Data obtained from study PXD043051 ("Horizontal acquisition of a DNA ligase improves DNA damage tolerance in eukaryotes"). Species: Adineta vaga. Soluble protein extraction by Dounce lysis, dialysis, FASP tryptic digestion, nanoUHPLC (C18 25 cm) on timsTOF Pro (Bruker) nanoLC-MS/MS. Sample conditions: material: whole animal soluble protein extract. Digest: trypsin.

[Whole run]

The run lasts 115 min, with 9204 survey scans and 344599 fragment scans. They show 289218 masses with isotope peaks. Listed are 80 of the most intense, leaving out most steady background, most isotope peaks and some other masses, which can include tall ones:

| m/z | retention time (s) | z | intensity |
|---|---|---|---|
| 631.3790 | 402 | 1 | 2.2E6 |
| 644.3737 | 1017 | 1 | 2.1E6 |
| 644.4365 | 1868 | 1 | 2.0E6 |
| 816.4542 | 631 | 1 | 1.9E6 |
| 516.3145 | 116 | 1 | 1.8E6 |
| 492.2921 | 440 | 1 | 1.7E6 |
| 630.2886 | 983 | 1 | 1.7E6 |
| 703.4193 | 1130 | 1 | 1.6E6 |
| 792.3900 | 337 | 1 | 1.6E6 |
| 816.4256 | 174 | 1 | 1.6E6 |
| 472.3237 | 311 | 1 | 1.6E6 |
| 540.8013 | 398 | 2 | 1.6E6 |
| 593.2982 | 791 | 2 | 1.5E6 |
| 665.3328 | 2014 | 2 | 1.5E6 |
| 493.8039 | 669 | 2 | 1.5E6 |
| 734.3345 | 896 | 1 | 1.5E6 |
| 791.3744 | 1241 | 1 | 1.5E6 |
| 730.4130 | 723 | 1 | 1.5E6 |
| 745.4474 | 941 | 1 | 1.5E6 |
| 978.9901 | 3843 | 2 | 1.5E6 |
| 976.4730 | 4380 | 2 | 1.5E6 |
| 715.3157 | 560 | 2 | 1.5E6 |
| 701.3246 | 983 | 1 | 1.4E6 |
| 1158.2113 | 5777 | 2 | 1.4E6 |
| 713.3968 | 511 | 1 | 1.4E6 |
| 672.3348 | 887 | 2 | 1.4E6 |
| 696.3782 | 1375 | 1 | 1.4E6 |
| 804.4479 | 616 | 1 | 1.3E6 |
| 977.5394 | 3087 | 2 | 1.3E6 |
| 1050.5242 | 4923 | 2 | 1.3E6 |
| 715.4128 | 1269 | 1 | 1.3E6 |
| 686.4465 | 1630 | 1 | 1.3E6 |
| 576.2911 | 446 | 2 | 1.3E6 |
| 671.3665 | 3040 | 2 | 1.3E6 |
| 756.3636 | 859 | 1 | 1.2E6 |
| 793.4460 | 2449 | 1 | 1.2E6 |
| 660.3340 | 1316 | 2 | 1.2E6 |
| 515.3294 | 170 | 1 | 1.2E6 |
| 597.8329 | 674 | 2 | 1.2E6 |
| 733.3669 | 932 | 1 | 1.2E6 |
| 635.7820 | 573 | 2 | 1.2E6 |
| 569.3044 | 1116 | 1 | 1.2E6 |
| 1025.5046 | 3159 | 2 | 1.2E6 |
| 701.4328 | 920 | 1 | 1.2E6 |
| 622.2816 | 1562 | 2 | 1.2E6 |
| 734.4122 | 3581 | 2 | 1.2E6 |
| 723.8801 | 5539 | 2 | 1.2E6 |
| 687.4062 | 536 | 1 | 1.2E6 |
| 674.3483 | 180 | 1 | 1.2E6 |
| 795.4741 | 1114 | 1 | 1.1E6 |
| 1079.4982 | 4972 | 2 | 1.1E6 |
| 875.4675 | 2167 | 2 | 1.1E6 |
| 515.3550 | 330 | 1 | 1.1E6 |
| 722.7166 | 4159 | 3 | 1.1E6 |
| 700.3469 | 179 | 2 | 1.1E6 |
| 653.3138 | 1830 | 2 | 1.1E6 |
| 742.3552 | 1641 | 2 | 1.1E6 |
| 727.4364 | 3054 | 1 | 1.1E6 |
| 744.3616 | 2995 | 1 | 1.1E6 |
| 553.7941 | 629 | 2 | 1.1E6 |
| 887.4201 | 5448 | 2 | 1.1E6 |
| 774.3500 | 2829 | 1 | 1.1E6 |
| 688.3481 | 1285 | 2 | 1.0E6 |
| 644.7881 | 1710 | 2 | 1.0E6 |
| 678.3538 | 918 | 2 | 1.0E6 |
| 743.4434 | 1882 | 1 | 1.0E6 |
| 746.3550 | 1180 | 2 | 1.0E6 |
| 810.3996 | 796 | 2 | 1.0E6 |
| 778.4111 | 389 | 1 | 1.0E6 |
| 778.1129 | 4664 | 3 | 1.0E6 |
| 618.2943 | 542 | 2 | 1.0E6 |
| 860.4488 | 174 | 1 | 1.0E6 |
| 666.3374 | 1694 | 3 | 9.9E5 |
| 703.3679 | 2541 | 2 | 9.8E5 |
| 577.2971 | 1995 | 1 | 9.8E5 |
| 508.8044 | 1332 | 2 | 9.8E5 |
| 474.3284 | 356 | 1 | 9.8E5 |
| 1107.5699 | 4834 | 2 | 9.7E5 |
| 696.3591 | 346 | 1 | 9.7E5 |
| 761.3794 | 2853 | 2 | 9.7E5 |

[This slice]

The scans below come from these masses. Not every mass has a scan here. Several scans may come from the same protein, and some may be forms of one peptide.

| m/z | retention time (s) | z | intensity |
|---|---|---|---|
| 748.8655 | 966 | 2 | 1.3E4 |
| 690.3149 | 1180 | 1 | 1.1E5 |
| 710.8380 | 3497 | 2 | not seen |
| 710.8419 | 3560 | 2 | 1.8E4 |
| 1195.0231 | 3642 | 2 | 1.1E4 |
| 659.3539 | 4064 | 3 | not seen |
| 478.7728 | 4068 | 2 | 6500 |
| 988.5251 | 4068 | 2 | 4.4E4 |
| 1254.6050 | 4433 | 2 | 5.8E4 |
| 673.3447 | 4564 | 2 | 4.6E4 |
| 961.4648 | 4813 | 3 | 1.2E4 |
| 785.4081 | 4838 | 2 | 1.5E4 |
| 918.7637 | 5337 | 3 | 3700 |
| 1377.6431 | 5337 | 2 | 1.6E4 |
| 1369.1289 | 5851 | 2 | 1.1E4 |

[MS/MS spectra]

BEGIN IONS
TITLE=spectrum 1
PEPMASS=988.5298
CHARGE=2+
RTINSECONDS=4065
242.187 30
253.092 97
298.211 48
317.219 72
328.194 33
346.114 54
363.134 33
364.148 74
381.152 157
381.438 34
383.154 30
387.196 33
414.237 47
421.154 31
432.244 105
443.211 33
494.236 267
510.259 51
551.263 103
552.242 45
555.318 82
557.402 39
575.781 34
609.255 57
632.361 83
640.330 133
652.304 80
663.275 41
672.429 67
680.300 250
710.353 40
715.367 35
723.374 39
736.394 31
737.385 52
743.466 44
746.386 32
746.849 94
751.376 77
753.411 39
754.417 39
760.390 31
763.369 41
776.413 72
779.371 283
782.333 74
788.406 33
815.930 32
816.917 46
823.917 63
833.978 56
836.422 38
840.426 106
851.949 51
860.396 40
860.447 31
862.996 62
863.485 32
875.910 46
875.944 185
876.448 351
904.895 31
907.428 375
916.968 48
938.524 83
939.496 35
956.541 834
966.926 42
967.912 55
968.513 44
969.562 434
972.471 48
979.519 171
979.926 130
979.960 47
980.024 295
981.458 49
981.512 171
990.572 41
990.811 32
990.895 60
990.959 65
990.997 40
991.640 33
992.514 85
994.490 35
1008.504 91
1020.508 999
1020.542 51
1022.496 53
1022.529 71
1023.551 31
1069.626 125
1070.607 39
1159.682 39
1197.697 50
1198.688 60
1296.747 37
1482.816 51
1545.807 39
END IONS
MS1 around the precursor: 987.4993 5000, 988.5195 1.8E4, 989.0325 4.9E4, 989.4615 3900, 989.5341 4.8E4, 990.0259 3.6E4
Fragment matches:
317.219 y3
432.244 y4
632.361 y6
956.541 y9
1069.626 y10
1296.747 y12
1482.816 y14
253.092 b2
381.152 b3
494.236 b4
680.300 b6
779.371 b7
907.428 b8
1020.508 b9
723.374 b13^2+
414.237 y4-18
938.524 y9-18
663.275 b6-17
652.304 a6
751.376 a7
992.514 a9
979.519 prec-18^2+
640.330 int. PLNTVD
980.024 prec-18^2+ iso1
Peptide matches:
* HDQIGEVQIPLNTVDLGK (prob. 99%)

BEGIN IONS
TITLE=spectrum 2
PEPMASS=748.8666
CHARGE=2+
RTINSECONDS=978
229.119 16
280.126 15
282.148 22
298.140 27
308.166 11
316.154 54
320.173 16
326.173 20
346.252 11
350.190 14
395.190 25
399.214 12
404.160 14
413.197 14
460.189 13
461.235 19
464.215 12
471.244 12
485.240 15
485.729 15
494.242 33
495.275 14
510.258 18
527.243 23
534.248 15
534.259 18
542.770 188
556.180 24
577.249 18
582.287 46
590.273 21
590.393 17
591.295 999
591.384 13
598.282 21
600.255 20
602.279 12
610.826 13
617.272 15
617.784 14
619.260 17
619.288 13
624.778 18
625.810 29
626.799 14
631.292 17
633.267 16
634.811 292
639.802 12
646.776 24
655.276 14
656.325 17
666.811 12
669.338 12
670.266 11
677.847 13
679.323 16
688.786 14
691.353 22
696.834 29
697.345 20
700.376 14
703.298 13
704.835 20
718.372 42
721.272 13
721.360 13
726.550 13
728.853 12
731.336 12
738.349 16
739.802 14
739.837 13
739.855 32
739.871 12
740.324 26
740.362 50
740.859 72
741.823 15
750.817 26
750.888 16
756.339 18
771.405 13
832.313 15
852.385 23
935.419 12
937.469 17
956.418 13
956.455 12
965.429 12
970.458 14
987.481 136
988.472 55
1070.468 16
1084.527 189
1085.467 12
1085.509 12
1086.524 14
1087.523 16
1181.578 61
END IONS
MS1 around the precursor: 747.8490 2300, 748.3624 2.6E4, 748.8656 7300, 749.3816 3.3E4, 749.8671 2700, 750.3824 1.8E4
Fragment matches:
461.235 y4
590.273 y5
718.372 y6
987.481 y9
494.242 y9^2+
1084.527 y10
542.770 y10^2+
1181.578 y11
591.295 y11^2+
634.811 y12^2+
691.353 y13^2+
229.119 b2
316.154 b3
413.197 b4
510.258 b5
700.376 y6-18
970.458 y9-17
485.240 y9-18^2+
485.729 y9-17^2+
534.259 y10-17^2+
582.287 y11-18^2+
625.810 y12-18^2+
298.140 b3-18
395.190 b4-18
666.811 b13-18^2+
739.855 prec-18^2+
740.362 prec-17^2+
464.215 int. PPPGD
527.243 int. PGDKE
598.282 int. PGDKEA
740.859 prec-17^2+ iso1
Peptide matches:
* DLSPPPGDKEAENK (prob. 99%)

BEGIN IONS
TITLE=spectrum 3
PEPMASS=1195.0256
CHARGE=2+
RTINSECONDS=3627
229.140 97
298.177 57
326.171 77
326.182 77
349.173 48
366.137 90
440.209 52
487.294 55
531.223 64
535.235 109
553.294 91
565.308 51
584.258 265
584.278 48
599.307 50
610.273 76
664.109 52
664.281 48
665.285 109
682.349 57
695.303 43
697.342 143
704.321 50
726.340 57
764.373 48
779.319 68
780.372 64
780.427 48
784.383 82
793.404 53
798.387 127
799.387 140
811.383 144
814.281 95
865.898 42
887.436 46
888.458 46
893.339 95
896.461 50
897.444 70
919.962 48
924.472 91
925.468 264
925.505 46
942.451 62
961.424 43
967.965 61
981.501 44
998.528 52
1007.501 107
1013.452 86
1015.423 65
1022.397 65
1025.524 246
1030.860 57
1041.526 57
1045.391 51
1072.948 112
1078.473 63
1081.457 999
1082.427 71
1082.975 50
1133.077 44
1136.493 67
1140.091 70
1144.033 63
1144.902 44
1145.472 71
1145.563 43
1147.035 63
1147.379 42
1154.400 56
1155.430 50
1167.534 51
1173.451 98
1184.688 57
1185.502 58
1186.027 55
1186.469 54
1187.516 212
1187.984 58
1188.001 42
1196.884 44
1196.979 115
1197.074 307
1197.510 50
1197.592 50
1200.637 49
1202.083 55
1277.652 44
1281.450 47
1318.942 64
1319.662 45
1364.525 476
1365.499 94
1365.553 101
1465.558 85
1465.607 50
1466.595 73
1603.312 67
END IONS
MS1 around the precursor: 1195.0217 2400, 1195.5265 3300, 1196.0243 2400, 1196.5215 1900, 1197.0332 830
Fragment matches:
349.173 y3
535.235 y5
664.281 y6
893.339 y8
1022.397 y9
1364.525 y12
1465.558 y13
1081.457 y19^2+
1145.472 y20^2+
440.209 b4
553.294 b5
682.349 b6
811.383 b7
924.472 b8
1025.524 b9
1072.948 y19-17^2+
1136.493 y20-18^2+
1007.501 b9-18
1186.027 prec-18^2+
326.171 int. PDI
584.258 int. PDIEE
697.342 int. PDIEEL
Peptide matches:
* VQPDIEELTPNMEDNEDADSK (prob. 99%)

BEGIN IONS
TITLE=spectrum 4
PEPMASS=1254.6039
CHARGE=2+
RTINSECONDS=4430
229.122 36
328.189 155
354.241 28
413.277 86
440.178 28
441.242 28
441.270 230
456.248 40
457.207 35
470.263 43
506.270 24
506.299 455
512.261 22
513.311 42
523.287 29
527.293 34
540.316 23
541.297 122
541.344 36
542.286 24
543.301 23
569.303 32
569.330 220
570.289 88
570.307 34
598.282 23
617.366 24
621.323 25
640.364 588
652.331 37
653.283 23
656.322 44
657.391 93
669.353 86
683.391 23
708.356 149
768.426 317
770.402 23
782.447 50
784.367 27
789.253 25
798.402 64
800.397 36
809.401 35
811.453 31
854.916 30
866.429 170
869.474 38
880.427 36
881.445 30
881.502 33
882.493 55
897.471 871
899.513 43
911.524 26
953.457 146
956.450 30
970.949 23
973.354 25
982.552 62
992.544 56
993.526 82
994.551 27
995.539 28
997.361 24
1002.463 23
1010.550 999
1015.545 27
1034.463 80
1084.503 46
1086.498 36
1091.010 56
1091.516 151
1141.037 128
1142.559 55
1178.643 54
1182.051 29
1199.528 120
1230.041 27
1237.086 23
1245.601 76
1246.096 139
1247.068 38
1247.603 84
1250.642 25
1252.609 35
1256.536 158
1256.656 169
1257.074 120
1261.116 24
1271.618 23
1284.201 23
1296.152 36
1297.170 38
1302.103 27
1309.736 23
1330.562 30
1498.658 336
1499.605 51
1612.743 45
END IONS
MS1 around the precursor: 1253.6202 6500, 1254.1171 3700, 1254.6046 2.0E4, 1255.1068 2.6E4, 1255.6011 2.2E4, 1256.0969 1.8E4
Fragment matches:
506.299 y4
621.323 y5
708.356 y6
809.401 y7
866.429 y8
953.457 y9
1084.503 y10
1199.528 y11
1330.562 y12
1498.658 y14
1034.463 y19^2+
1091.010 y20^2+
229.122 b2
328.189 b3
441.270 b4
569.330 b5
640.364 b6
768.426 b7
897.471 b8
1010.550 b9
1178.643 b11
880.427 b8-17
992.544 b9-18
993.526 b9-17
413.277 a4
869.474 a8
982.552 a9
1245.601 prec-18^2+
1246.096 prec-17^2+
457.207 int. QAQE
470.263 int. EVIQ
Peptide matches:
* VEVIQAQELPAMDMSGTSDPYVK (prob. 99%)

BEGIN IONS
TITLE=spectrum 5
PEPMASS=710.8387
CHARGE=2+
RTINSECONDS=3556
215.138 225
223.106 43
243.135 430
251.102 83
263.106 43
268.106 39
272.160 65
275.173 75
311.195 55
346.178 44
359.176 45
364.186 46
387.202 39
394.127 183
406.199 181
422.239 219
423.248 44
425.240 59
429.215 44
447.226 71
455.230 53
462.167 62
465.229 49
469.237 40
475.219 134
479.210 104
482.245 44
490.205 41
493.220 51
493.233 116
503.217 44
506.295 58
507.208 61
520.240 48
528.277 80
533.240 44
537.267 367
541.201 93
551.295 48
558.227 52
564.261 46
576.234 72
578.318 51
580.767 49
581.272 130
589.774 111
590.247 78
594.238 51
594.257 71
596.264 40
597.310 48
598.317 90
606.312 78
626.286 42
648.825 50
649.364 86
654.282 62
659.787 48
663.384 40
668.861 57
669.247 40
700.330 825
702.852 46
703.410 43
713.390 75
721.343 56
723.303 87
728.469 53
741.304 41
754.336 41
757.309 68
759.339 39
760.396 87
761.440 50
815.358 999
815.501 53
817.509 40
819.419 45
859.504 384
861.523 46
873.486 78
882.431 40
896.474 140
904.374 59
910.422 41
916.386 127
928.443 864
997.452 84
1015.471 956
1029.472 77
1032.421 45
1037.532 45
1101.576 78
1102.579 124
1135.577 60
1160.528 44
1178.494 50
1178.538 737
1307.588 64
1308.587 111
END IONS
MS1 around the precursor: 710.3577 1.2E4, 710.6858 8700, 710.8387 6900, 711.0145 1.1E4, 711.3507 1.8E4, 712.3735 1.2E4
Fragment matches:
275.173 y2
422.239 y3
537.267 y4
700.330 y5
815.358 y6
928.443 y7
1015.471 y8
1178.538 y9
589.774 y9^2+
1307.588 y10
654.282 y10^2+
243.135 b2
406.199 b3
493.233 b4
606.312 b5
721.343 b6
520.240 y4-17
910.422 y7-18
997.452 y8-18
1160.528 y9-18
580.767 y9-18^2+
475.219 b4-18
215.138 a2
578.318 a5
223.106 int. YS-28
251.102 int. YS
346.178 int. YSL-18
364.186 int. YSL
394.127 int. DYD
507.208 int. LDYD
Peptide matches:
* LEYSLDYDFQK (prob. 65%)
* IEYSIDYDFQK (prob. 35%)
The sequence fits with Ile and with Leu.

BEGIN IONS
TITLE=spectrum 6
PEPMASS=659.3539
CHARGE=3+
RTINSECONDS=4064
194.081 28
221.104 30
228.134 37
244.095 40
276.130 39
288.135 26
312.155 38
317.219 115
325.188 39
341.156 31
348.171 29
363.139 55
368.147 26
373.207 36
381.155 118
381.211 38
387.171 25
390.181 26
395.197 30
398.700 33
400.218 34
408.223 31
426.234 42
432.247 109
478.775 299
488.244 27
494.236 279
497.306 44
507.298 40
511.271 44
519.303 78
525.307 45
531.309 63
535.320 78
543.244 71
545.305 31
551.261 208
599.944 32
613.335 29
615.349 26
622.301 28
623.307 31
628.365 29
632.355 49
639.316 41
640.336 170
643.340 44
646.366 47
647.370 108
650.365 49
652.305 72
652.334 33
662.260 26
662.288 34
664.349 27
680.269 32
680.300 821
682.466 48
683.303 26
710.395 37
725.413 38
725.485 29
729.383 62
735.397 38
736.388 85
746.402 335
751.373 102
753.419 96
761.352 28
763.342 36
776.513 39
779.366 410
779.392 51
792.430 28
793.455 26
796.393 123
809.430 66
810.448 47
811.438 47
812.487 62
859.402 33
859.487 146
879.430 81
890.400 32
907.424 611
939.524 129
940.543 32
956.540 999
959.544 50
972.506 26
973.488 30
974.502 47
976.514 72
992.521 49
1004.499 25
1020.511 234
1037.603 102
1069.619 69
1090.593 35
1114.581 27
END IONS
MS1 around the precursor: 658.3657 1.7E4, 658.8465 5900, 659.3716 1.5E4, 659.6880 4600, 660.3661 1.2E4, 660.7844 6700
Same neutral mass as scan 1, in a different charge state and at about the same time. Recurring here: that scan's b7, b8, b9, y3, y4, y6, y9 and y10.
Fragment matches:
317.219 y3
432.247 y4
531.309 y5
632.355 y6
746.402 y7
859.487 y8
956.540 y9
478.775 y9^2+
1069.619 y10
535.320 y10^2+
381.155 b3
494.236 b4
551.261 b5
276.130 b5^2+
680.300 b6
779.366 b7
390.181 b7^2+
907.424 b8
1020.511 b9
729.383 y7-17
939.524 y9-17
363.139 b3-18
662.288 b6-18
761.352 b7-18
890.400 b8-17
664.349 b12-17^2+
652.305 a6
751.373 a7
879.430 a8
992.521 a9
228.134 int. VQ
325.188 int. PLN
426.234 int. PLNT
Peptide matches:
* HDQIGEVQIPLNTVDLGK (prob. 99%)

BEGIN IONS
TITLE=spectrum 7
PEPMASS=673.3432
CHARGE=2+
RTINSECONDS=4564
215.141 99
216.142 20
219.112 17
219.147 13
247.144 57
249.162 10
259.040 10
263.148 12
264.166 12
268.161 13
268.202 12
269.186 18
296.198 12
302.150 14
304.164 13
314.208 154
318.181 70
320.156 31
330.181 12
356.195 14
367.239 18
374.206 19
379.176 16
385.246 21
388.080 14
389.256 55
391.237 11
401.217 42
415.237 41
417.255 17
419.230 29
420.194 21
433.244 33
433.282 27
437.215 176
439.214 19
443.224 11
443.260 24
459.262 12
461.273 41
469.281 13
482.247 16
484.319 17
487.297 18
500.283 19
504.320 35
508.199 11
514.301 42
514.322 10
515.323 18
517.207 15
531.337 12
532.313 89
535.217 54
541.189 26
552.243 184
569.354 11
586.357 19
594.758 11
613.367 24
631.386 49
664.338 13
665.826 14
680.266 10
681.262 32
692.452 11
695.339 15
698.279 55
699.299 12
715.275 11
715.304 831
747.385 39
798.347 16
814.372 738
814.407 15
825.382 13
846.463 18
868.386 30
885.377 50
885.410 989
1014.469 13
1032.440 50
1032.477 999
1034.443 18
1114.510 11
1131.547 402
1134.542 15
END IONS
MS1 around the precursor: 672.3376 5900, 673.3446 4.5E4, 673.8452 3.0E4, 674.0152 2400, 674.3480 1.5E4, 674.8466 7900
Fragment matches:
437.215 y3
552.243 y4
715.304 y5
814.372 y6
885.410 y7
1032.477 y8
1131.547 y9
215.141 b2
314.208 b3
461.273 b4
532.313 b5
631.386 b6
535.217 y4-17
698.279 y5-17
868.386 y7-17
1014.469 y8-18
1114.510 y9-17
296.198 b3-18
443.260 b4-18
514.301 b5-18
613.367 b6-18
433.282 a4
504.320 a5
664.338 prec-18^2+
219.112 int. FA
219.147 int. VF-28
247.144 int. VF
318.181 int. VFA
541.189 int. YDFD
Peptide matches:
* TLVFAVYDFDR (prob. 99%)

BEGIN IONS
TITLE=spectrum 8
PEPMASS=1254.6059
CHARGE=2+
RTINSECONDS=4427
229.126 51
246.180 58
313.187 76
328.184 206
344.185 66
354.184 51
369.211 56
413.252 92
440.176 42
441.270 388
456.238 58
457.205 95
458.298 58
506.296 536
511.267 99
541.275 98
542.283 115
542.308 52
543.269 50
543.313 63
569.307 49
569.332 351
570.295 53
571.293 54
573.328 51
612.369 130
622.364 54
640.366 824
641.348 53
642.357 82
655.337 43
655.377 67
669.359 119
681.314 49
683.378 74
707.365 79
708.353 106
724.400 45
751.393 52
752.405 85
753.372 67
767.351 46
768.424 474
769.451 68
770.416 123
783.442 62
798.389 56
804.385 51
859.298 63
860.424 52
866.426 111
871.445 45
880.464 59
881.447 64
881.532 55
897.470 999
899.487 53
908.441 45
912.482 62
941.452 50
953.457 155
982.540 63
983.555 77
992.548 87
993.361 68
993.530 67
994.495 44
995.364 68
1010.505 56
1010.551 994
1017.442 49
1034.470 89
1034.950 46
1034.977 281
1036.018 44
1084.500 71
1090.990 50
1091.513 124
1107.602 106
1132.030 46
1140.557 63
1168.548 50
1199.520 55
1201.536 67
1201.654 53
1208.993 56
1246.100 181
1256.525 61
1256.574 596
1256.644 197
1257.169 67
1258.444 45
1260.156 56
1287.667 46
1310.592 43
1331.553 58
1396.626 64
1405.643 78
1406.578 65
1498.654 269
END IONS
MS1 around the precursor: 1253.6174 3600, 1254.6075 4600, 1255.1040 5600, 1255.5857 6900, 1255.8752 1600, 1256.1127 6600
The same precursor as scan 4 and at about the same time. The peaks in common include that scan's y4, y6, y8, y9, y10, y11, y14 and y19^2+.
Fragment matches:
246.180 y2
506.296 y4
708.353 y6
866.426 y8
953.457 y9
1084.500 y10
1199.520 y11
1498.654 y14
1034.470 y19^2+
1140.557 y21^2+
328.184 b3
441.270 b4
569.332 b5
640.366 b6
768.424 b7
897.470 b8
1010.551 b9
1107.602 b10
1132.030 y21-17^2+
622.364 b6-18
751.393 b7-17
992.548 b9-18
993.530 b9-17
612.369 a6
1246.100 prec-17^2+
313.187 int. IQA
457.205 int. QAQE
Peptide matches:
* VEVIQAQELPAMDMSGTSDPYVK (prob. 99%)

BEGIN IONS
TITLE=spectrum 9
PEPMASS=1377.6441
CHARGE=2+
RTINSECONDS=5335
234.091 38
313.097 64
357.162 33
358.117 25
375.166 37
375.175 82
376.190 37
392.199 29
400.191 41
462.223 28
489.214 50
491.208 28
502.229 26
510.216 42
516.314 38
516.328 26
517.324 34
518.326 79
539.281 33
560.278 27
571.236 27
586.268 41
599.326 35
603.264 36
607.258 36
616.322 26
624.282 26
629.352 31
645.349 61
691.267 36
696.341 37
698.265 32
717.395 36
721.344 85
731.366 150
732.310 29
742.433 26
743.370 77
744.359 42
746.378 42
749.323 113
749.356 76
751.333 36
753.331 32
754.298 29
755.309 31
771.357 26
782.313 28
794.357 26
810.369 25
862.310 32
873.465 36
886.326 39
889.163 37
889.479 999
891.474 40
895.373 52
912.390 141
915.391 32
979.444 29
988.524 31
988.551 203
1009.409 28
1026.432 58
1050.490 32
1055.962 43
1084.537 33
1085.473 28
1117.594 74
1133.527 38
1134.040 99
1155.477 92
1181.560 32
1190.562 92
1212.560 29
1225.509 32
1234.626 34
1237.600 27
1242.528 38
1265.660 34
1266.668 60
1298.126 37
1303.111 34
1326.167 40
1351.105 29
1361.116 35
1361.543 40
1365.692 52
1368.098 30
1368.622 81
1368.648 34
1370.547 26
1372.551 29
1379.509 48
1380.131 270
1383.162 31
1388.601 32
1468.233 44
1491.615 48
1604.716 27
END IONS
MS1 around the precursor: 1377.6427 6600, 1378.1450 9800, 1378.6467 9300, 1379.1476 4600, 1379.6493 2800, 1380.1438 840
Fragment matches:
516.314 y4
645.349 y5
889.479 y7
988.551 y8
1117.594 y9
1365.692 y11
1133.527 y18^2+
1190.562 y19^2+
375.166 b3
489.214 b4
586.268 b5
749.323 b6
912.390 b7
1026.432 b8
1155.477 b9
1242.528 b10
1181.560 y19-18^2+
357.162 b3-18
732.310 b6-17
895.373 b7-17
1009.409 b8-17
1372.551 b11-17
234.091 a2
1368.648 prec-18^2+
502.229 int. PFEQ
743.370 int. PFEQIQ
Peptide matches:
* C[Carbamidomethyl]TLNPYYNESFTFEVPFEQIQK (prob. 99%)

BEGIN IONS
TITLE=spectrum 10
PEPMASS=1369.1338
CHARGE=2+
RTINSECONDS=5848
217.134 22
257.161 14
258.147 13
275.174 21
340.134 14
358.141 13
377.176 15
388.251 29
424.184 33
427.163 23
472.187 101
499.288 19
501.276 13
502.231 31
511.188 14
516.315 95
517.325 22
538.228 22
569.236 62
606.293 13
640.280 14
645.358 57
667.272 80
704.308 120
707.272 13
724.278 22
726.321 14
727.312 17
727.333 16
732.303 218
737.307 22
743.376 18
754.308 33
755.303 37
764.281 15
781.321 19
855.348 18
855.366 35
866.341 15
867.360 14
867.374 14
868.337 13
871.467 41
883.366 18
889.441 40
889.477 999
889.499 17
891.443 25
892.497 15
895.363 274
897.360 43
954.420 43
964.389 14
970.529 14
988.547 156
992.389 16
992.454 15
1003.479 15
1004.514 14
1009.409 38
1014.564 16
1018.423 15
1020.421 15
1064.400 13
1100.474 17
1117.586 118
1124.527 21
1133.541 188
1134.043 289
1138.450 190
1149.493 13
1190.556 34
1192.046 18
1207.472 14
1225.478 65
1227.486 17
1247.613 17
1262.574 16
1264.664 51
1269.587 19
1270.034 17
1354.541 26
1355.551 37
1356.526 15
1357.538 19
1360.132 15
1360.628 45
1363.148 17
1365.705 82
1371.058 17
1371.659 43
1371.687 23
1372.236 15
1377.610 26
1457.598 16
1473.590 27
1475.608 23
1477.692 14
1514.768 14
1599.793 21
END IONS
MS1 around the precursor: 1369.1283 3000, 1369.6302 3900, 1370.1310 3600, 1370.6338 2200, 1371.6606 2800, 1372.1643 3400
Against scan 9, the neutral mass is about 17.02 Da lighter. The peaks in common include that scan's y4, y5, y7, y8, y9, y11, y18^2+ and y19^2+. Shifted by that mass: that scan's b3 to 358.141, b4 to 472.187, b5 to 569.236, b6 to 732.303, b7 to 895.363.
Fragment matches:
275.174 y2
388.251 y3
516.315 y4
645.358 y5
889.477 y7
988.547 y8
1117.586 y9
1264.664 y10
1365.705 y11
1599.793 y13
1003.479 y16^2+
1133.541 y18^2+
1190.556 y19^2+
358.141 b3
472.187 b4
569.236 b5
732.303 b6
895.363 b7
1009.409 b8
1138.450 b9
1225.478 b10
1473.590 b12
257.161 y2-18
258.147 y2-17
499.288 y4-17
871.467 y7-18
970.529 y8-18
1247.613 y10-17
1124.527 y18-18^2+
340.134 b3-18
992.389 b8-17
1207.472 b10-18
1354.541 b11-18
704.308 a6
867.374 a7
1360.132 prec-18^2+
1360.628 prec-17^2+
424.184 int. PYY
502.231 int. PFEQ
538.228 int. NPYY
667.272 int. PYYNE
743.376 int. PFEQIQ
754.308 int. PYYNES
1134.043 y18^2+ iso1
1355.551 b11-18 iso1
Peptide matches:
* C[Pyro-carbamidomethyl]TLNPYYNESFTFEVPFEQIQK (prob. 70%)
* another sequence or form (prob. 30%)

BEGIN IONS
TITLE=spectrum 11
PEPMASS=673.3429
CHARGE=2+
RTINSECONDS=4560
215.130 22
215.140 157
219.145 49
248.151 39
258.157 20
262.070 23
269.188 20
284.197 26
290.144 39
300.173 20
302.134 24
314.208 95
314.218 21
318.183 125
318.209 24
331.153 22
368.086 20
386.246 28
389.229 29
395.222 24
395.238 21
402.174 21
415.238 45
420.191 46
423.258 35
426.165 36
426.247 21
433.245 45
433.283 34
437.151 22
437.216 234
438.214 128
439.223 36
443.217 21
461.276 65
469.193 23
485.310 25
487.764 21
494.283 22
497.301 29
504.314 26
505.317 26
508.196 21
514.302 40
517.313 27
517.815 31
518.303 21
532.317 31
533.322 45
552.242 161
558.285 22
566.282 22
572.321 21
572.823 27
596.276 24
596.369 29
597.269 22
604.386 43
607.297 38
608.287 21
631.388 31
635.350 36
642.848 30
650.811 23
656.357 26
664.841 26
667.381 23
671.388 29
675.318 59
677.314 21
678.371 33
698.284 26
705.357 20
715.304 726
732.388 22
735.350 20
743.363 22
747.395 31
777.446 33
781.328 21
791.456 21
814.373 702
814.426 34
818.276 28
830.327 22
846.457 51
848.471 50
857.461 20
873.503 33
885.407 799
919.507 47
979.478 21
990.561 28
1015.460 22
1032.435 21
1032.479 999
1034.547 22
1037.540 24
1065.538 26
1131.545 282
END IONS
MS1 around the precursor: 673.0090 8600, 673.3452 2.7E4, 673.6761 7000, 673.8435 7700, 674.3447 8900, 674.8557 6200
Same precursor as scan 7 and at about the same time. Recurring here: that scan's b6, y3, y4, y5, y6, y7, y8 and y9.
Fragment matches:
290.144 y2
437.216 y3
552.242 y4
715.304 y5
814.373 y6
885.407 y7
443.217 y7^2+
1032.479 y8
1131.545 y9
566.282 y9^2+
215.140 b2
314.208 b3
461.276 b4
532.317 b5
631.388 b6
420.191 y3-17
698.284 y5-17
1015.460 y8-17
514.302 b5-18
433.283 a4
664.841 prec-17^2+
318.183 int. VFA
426.165 int. YDF
Peptide matches:
* TLVFAVYDFDR (prob. 99%)

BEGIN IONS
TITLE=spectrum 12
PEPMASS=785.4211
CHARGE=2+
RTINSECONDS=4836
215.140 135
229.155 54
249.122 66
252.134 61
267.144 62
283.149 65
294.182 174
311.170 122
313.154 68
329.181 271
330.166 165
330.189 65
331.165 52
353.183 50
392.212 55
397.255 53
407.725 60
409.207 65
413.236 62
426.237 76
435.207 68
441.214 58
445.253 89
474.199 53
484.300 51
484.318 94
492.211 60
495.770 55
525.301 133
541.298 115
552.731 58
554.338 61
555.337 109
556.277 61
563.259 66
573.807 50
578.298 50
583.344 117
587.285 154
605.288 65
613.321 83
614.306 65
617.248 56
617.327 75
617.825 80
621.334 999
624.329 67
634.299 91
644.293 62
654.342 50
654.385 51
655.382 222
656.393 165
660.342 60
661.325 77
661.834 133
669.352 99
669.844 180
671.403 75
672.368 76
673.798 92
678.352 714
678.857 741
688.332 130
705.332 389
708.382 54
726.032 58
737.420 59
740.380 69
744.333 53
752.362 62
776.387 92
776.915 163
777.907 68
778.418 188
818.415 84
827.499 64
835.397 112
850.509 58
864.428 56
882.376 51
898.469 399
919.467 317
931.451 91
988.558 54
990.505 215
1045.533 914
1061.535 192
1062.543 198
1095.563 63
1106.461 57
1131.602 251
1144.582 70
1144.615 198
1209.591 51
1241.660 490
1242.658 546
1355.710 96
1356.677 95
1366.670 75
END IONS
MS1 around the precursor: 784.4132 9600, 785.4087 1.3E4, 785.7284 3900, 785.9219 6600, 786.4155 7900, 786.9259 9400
Fragment matches:
294.182 y2
554.338 y4
655.382 y5
898.469 y7
1045.533 y8
1144.615 y9
1241.660 y10
621.334 y10^2+
1355.710 y11
678.352 y11^2+
215.140 b2
329.181 b3
426.237 b4
525.301 b5
672.368 b6
669.352 y11-18^2+
669.844 y11-17^2+
311.170 b3-18
409.207 b4-17
776.915 prec-17^2+
249.122 int. TF
492.211 int. FNET
587.285 int. PVFNE
688.332 int. PVFNET
678.857 y11^2+ iso1
1242.658 y10 iso1
Peptide matches:
* TLNPVFNETFIFK (prob. 99%)

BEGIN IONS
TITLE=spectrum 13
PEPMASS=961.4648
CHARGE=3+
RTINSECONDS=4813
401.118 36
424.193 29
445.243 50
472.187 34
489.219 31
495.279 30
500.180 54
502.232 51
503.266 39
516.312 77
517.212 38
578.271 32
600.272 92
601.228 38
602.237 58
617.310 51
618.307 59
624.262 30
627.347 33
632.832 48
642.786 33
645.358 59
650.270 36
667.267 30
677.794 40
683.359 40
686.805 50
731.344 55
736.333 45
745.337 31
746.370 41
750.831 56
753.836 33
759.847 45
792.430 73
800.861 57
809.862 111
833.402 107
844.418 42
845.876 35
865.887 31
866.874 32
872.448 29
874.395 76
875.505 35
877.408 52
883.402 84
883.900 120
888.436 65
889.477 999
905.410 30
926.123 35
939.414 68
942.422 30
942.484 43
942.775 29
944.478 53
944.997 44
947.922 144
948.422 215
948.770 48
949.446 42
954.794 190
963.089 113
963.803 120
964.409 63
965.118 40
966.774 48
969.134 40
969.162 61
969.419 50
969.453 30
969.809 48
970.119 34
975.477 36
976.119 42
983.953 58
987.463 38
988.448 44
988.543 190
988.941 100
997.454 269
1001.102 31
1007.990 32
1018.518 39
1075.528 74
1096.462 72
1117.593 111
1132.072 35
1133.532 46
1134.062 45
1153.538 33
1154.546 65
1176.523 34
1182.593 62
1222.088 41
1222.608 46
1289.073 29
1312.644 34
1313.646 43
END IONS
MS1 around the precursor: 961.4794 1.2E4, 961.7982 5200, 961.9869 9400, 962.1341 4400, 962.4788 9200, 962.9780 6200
Against scan 9, the neutral mass is about 128.10 Da heavier. The peaks in common include that scan's y4, y5, y7, y8, y9 and y18^2+. Shifted by that mass: that scan's b3 to 503.266 (b4 here), b4 to 617.310 (b5 here), b8 to 1154.546 (b9 here).
Fragment matches:
516.312 y4
645.358 y5
792.430 y6
889.477 y7
445.243 y7^2+
988.543 y8
1117.593 y9
632.832 y10^2+
683.359 y11^2+
1133.532 y18^2+
503.266 b4
617.310 b5
1154.546 b9
809.862 b13^2+
883.402 b14^2+
947.922 b15^2+
997.454 b16^2+
627.347 y5-18
872.448 y7-17
600.272 b5-17
750.831 b12-17^2+
800.861 b13-18^2+
874.395 b14-18^2+
939.414 b15-17^2+
988.448 b16-18^2+
988.941 b16-17^2+
502.232 int. PFEQ
883.900 b14^2+ iso1
948.422 b15^2+ iso1
Peptide matches:
* KC[Carbamidomethyl]TLNPYYNESFTFEVPFEQIQK (prob. 99%)

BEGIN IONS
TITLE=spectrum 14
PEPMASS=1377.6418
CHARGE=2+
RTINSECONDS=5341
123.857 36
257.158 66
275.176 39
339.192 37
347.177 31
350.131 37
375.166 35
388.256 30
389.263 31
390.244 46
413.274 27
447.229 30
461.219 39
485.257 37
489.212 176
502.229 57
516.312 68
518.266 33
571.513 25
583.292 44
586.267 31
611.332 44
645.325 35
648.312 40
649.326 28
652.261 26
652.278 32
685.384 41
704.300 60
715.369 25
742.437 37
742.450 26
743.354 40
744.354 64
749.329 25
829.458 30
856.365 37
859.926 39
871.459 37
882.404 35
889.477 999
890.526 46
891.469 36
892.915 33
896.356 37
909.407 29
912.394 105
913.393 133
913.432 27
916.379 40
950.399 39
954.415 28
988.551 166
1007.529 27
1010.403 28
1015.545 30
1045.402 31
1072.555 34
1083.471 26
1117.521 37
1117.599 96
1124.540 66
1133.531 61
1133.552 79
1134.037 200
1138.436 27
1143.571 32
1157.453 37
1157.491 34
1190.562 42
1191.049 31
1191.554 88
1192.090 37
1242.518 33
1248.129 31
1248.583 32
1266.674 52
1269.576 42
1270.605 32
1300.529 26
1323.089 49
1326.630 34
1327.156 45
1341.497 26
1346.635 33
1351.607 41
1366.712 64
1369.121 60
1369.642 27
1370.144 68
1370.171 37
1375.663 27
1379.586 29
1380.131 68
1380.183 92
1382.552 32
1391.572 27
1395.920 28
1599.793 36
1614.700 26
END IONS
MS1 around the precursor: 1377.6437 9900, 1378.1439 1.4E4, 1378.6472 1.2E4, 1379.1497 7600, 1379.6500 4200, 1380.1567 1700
Same precursor as scan 9 and at about the same time. Shared peaks include scan 9's b7, b10, y4, y7, y8, y9, y18^2+ and y19^2+.
Fragment matches:
275.176 y2
388.256 y3
516.312 y4
889.477 y7
988.551 y8
1117.599 y9
1599.793 y13
1133.531 y18^2+
1190.562 y19^2+
375.166 b3
489.212 b4
586.267 b5
749.329 b6
912.394 b7
1242.518 b10
257.158 y2-18
871.459 y7-18
913.432 y15-17^2+
1124.540 y18-18^2+
1138.436 b9-17
347.177 a3
461.219 a4
1369.121 prec-17^2+
502.229 int. PFEQ
Peptide matches:
* C[Carbamidomethyl]TLNPYYNESFTFEVPFEQIQK (prob. 99%)

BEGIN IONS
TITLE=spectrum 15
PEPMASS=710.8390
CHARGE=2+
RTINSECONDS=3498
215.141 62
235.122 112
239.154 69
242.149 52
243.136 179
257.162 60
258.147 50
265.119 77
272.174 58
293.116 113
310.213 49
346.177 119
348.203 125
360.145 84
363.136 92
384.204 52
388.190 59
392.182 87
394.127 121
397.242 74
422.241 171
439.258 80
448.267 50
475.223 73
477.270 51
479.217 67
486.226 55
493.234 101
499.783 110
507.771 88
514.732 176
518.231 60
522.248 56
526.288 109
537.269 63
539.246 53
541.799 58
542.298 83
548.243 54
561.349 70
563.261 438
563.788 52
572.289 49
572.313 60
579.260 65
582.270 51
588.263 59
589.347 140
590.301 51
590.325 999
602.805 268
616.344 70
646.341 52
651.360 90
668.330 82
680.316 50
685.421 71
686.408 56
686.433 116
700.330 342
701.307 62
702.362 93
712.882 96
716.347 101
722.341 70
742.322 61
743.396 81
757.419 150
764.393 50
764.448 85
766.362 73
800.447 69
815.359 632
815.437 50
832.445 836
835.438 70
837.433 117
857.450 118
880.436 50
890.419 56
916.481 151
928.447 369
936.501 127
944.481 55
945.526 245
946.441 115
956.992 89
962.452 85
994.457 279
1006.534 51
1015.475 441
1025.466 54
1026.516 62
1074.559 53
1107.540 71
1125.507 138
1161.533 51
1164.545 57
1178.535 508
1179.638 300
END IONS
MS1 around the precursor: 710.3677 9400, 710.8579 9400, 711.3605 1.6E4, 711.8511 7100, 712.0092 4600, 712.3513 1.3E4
Fragment matches:
422.241 y3
537.269 y4
700.330 y5
815.359 y6
928.447 y7
1015.475 y8
1178.535 y9
243.136 b2
493.234 b4
257.162 y2-18
258.147 y2-17
388.190 b3-18
475.223 b4-18
215.141 a2
392.182 int. LDY
394.127 int. DYD
479.217 int. YSLD
Peptide matches:
* LEYSLDYDFQK (prob. 65%)
* IEYSIDYDFQK (prob. 35%)
The sequence fits with Ile and with Leu.

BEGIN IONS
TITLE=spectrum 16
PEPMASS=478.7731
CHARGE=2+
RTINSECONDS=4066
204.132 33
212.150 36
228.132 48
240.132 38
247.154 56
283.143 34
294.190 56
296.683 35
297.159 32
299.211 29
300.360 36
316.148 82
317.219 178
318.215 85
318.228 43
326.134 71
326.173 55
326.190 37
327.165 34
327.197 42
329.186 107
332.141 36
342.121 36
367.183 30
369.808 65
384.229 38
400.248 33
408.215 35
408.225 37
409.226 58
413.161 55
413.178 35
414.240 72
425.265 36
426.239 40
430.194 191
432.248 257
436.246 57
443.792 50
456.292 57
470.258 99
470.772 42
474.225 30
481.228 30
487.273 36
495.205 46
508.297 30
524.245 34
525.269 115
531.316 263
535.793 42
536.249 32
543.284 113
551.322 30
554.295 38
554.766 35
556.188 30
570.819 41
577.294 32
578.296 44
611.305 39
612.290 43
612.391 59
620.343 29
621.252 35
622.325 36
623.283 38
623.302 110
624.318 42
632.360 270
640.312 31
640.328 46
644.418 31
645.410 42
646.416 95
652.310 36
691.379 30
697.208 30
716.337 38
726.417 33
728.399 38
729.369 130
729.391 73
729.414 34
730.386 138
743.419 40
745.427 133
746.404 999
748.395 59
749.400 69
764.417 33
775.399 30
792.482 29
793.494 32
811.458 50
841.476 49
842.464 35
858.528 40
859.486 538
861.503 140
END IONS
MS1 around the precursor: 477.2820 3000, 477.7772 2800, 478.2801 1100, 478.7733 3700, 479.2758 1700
Relative to scan 6, this peptide measures about 1019.51 Da lighter. The peaks in common include scan 6's y3, y4, y5, y6, y7 and y8.
Fragment matches:
204.132 y2
317.219 y3
432.248 y4
531.316 y5
632.360 y6
746.404 y7
859.486 y8
426.239 b4
640.328 b6
414.240 y4-18
728.399 y7-18
729.369 y7-17
841.476 y8-18
842.464 y8-17
408.225 b4-18
622.325 b6-18
623.302 b6-17
470.258 prec-17^2+
228.132 int. LN
316.148 int. TVD
430.194 int. NTVD
Peptide matches:
* PLNTVDLGK (prob. 99%)

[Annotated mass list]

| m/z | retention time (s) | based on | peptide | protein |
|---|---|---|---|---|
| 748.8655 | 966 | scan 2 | DLSPPPGDKEAENK | C2 domain-containing protein (A0A813MHC3) |
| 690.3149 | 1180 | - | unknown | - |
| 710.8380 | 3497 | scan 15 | LEYSLDYDFQK (I or L uncertain) | C2 domain-containing protein (A0A813MHC3) |
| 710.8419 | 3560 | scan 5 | LEYSLDYDFQK (I or L uncertain) | C2 domain-containing protein (A0A813MHC3) |
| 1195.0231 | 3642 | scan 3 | VQPDIEELTPNMEDNEDADSK | C2 domain-containing protein (A0A813MHC3) |
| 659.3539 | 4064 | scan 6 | HDQIGEVQIPLNTVDLGK | a variant or close relative of C2 domain-containing protein (A0A813MHC3) |
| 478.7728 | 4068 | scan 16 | PLNTVDLGK | a variant or close relative of C2 domain-containing protein (A0A813MHC3) |
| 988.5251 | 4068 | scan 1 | HDQIGEVQIPLNTVDLGK | a variant or close relative of C2 domain-containing protein (A0A813MHC3) |
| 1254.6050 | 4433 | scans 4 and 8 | VEVIQAQELPAMDMSGTSDPYVK | C2 domain-containing protein (A0A813MHC3) |
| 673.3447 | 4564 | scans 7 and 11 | TLVFAVYDFDR | C2 domain-containing protein (A0A813MHC3) |
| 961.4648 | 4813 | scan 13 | KC[Carbamidomethyl]TLNPYYNESFTFEVPFEQIQK | C2 domain-containing protein (A0A813MHC3) |
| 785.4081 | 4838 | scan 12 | TLNPVFNETFIFK | C2 domain-containing protein (A0A813MHC3) |
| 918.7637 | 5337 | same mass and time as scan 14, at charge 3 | C[Carbamidomethyl]TLNPYYNESFTFEVPFEQIQK | C2 domain-containing protein (A0A813MHC3) |
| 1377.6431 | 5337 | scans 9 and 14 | C[Carbamidomethyl]TLNPYYNESFTFEVPFEQIQK | C2 domain-containing protein (A0A813MHC3) |
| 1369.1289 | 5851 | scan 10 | C[Pyro-carbamidomethyl]TLNPYYNESFTFEVPFEQIQK (uncertain) | C2 domain-containing protein (A0A813MHC3), if the peptide is right |

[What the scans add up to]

- Scans 1, 2, 3, 4, 5, 6, 7, 8, 9, 11, 12, 13, 14, 15 and 16: 10 peptides of C2 domain-containing protein (EDS130_LOCUS501, A0A813MHC3, Adineta ricciae) or of its close relatives. Scan 10 may belong here too.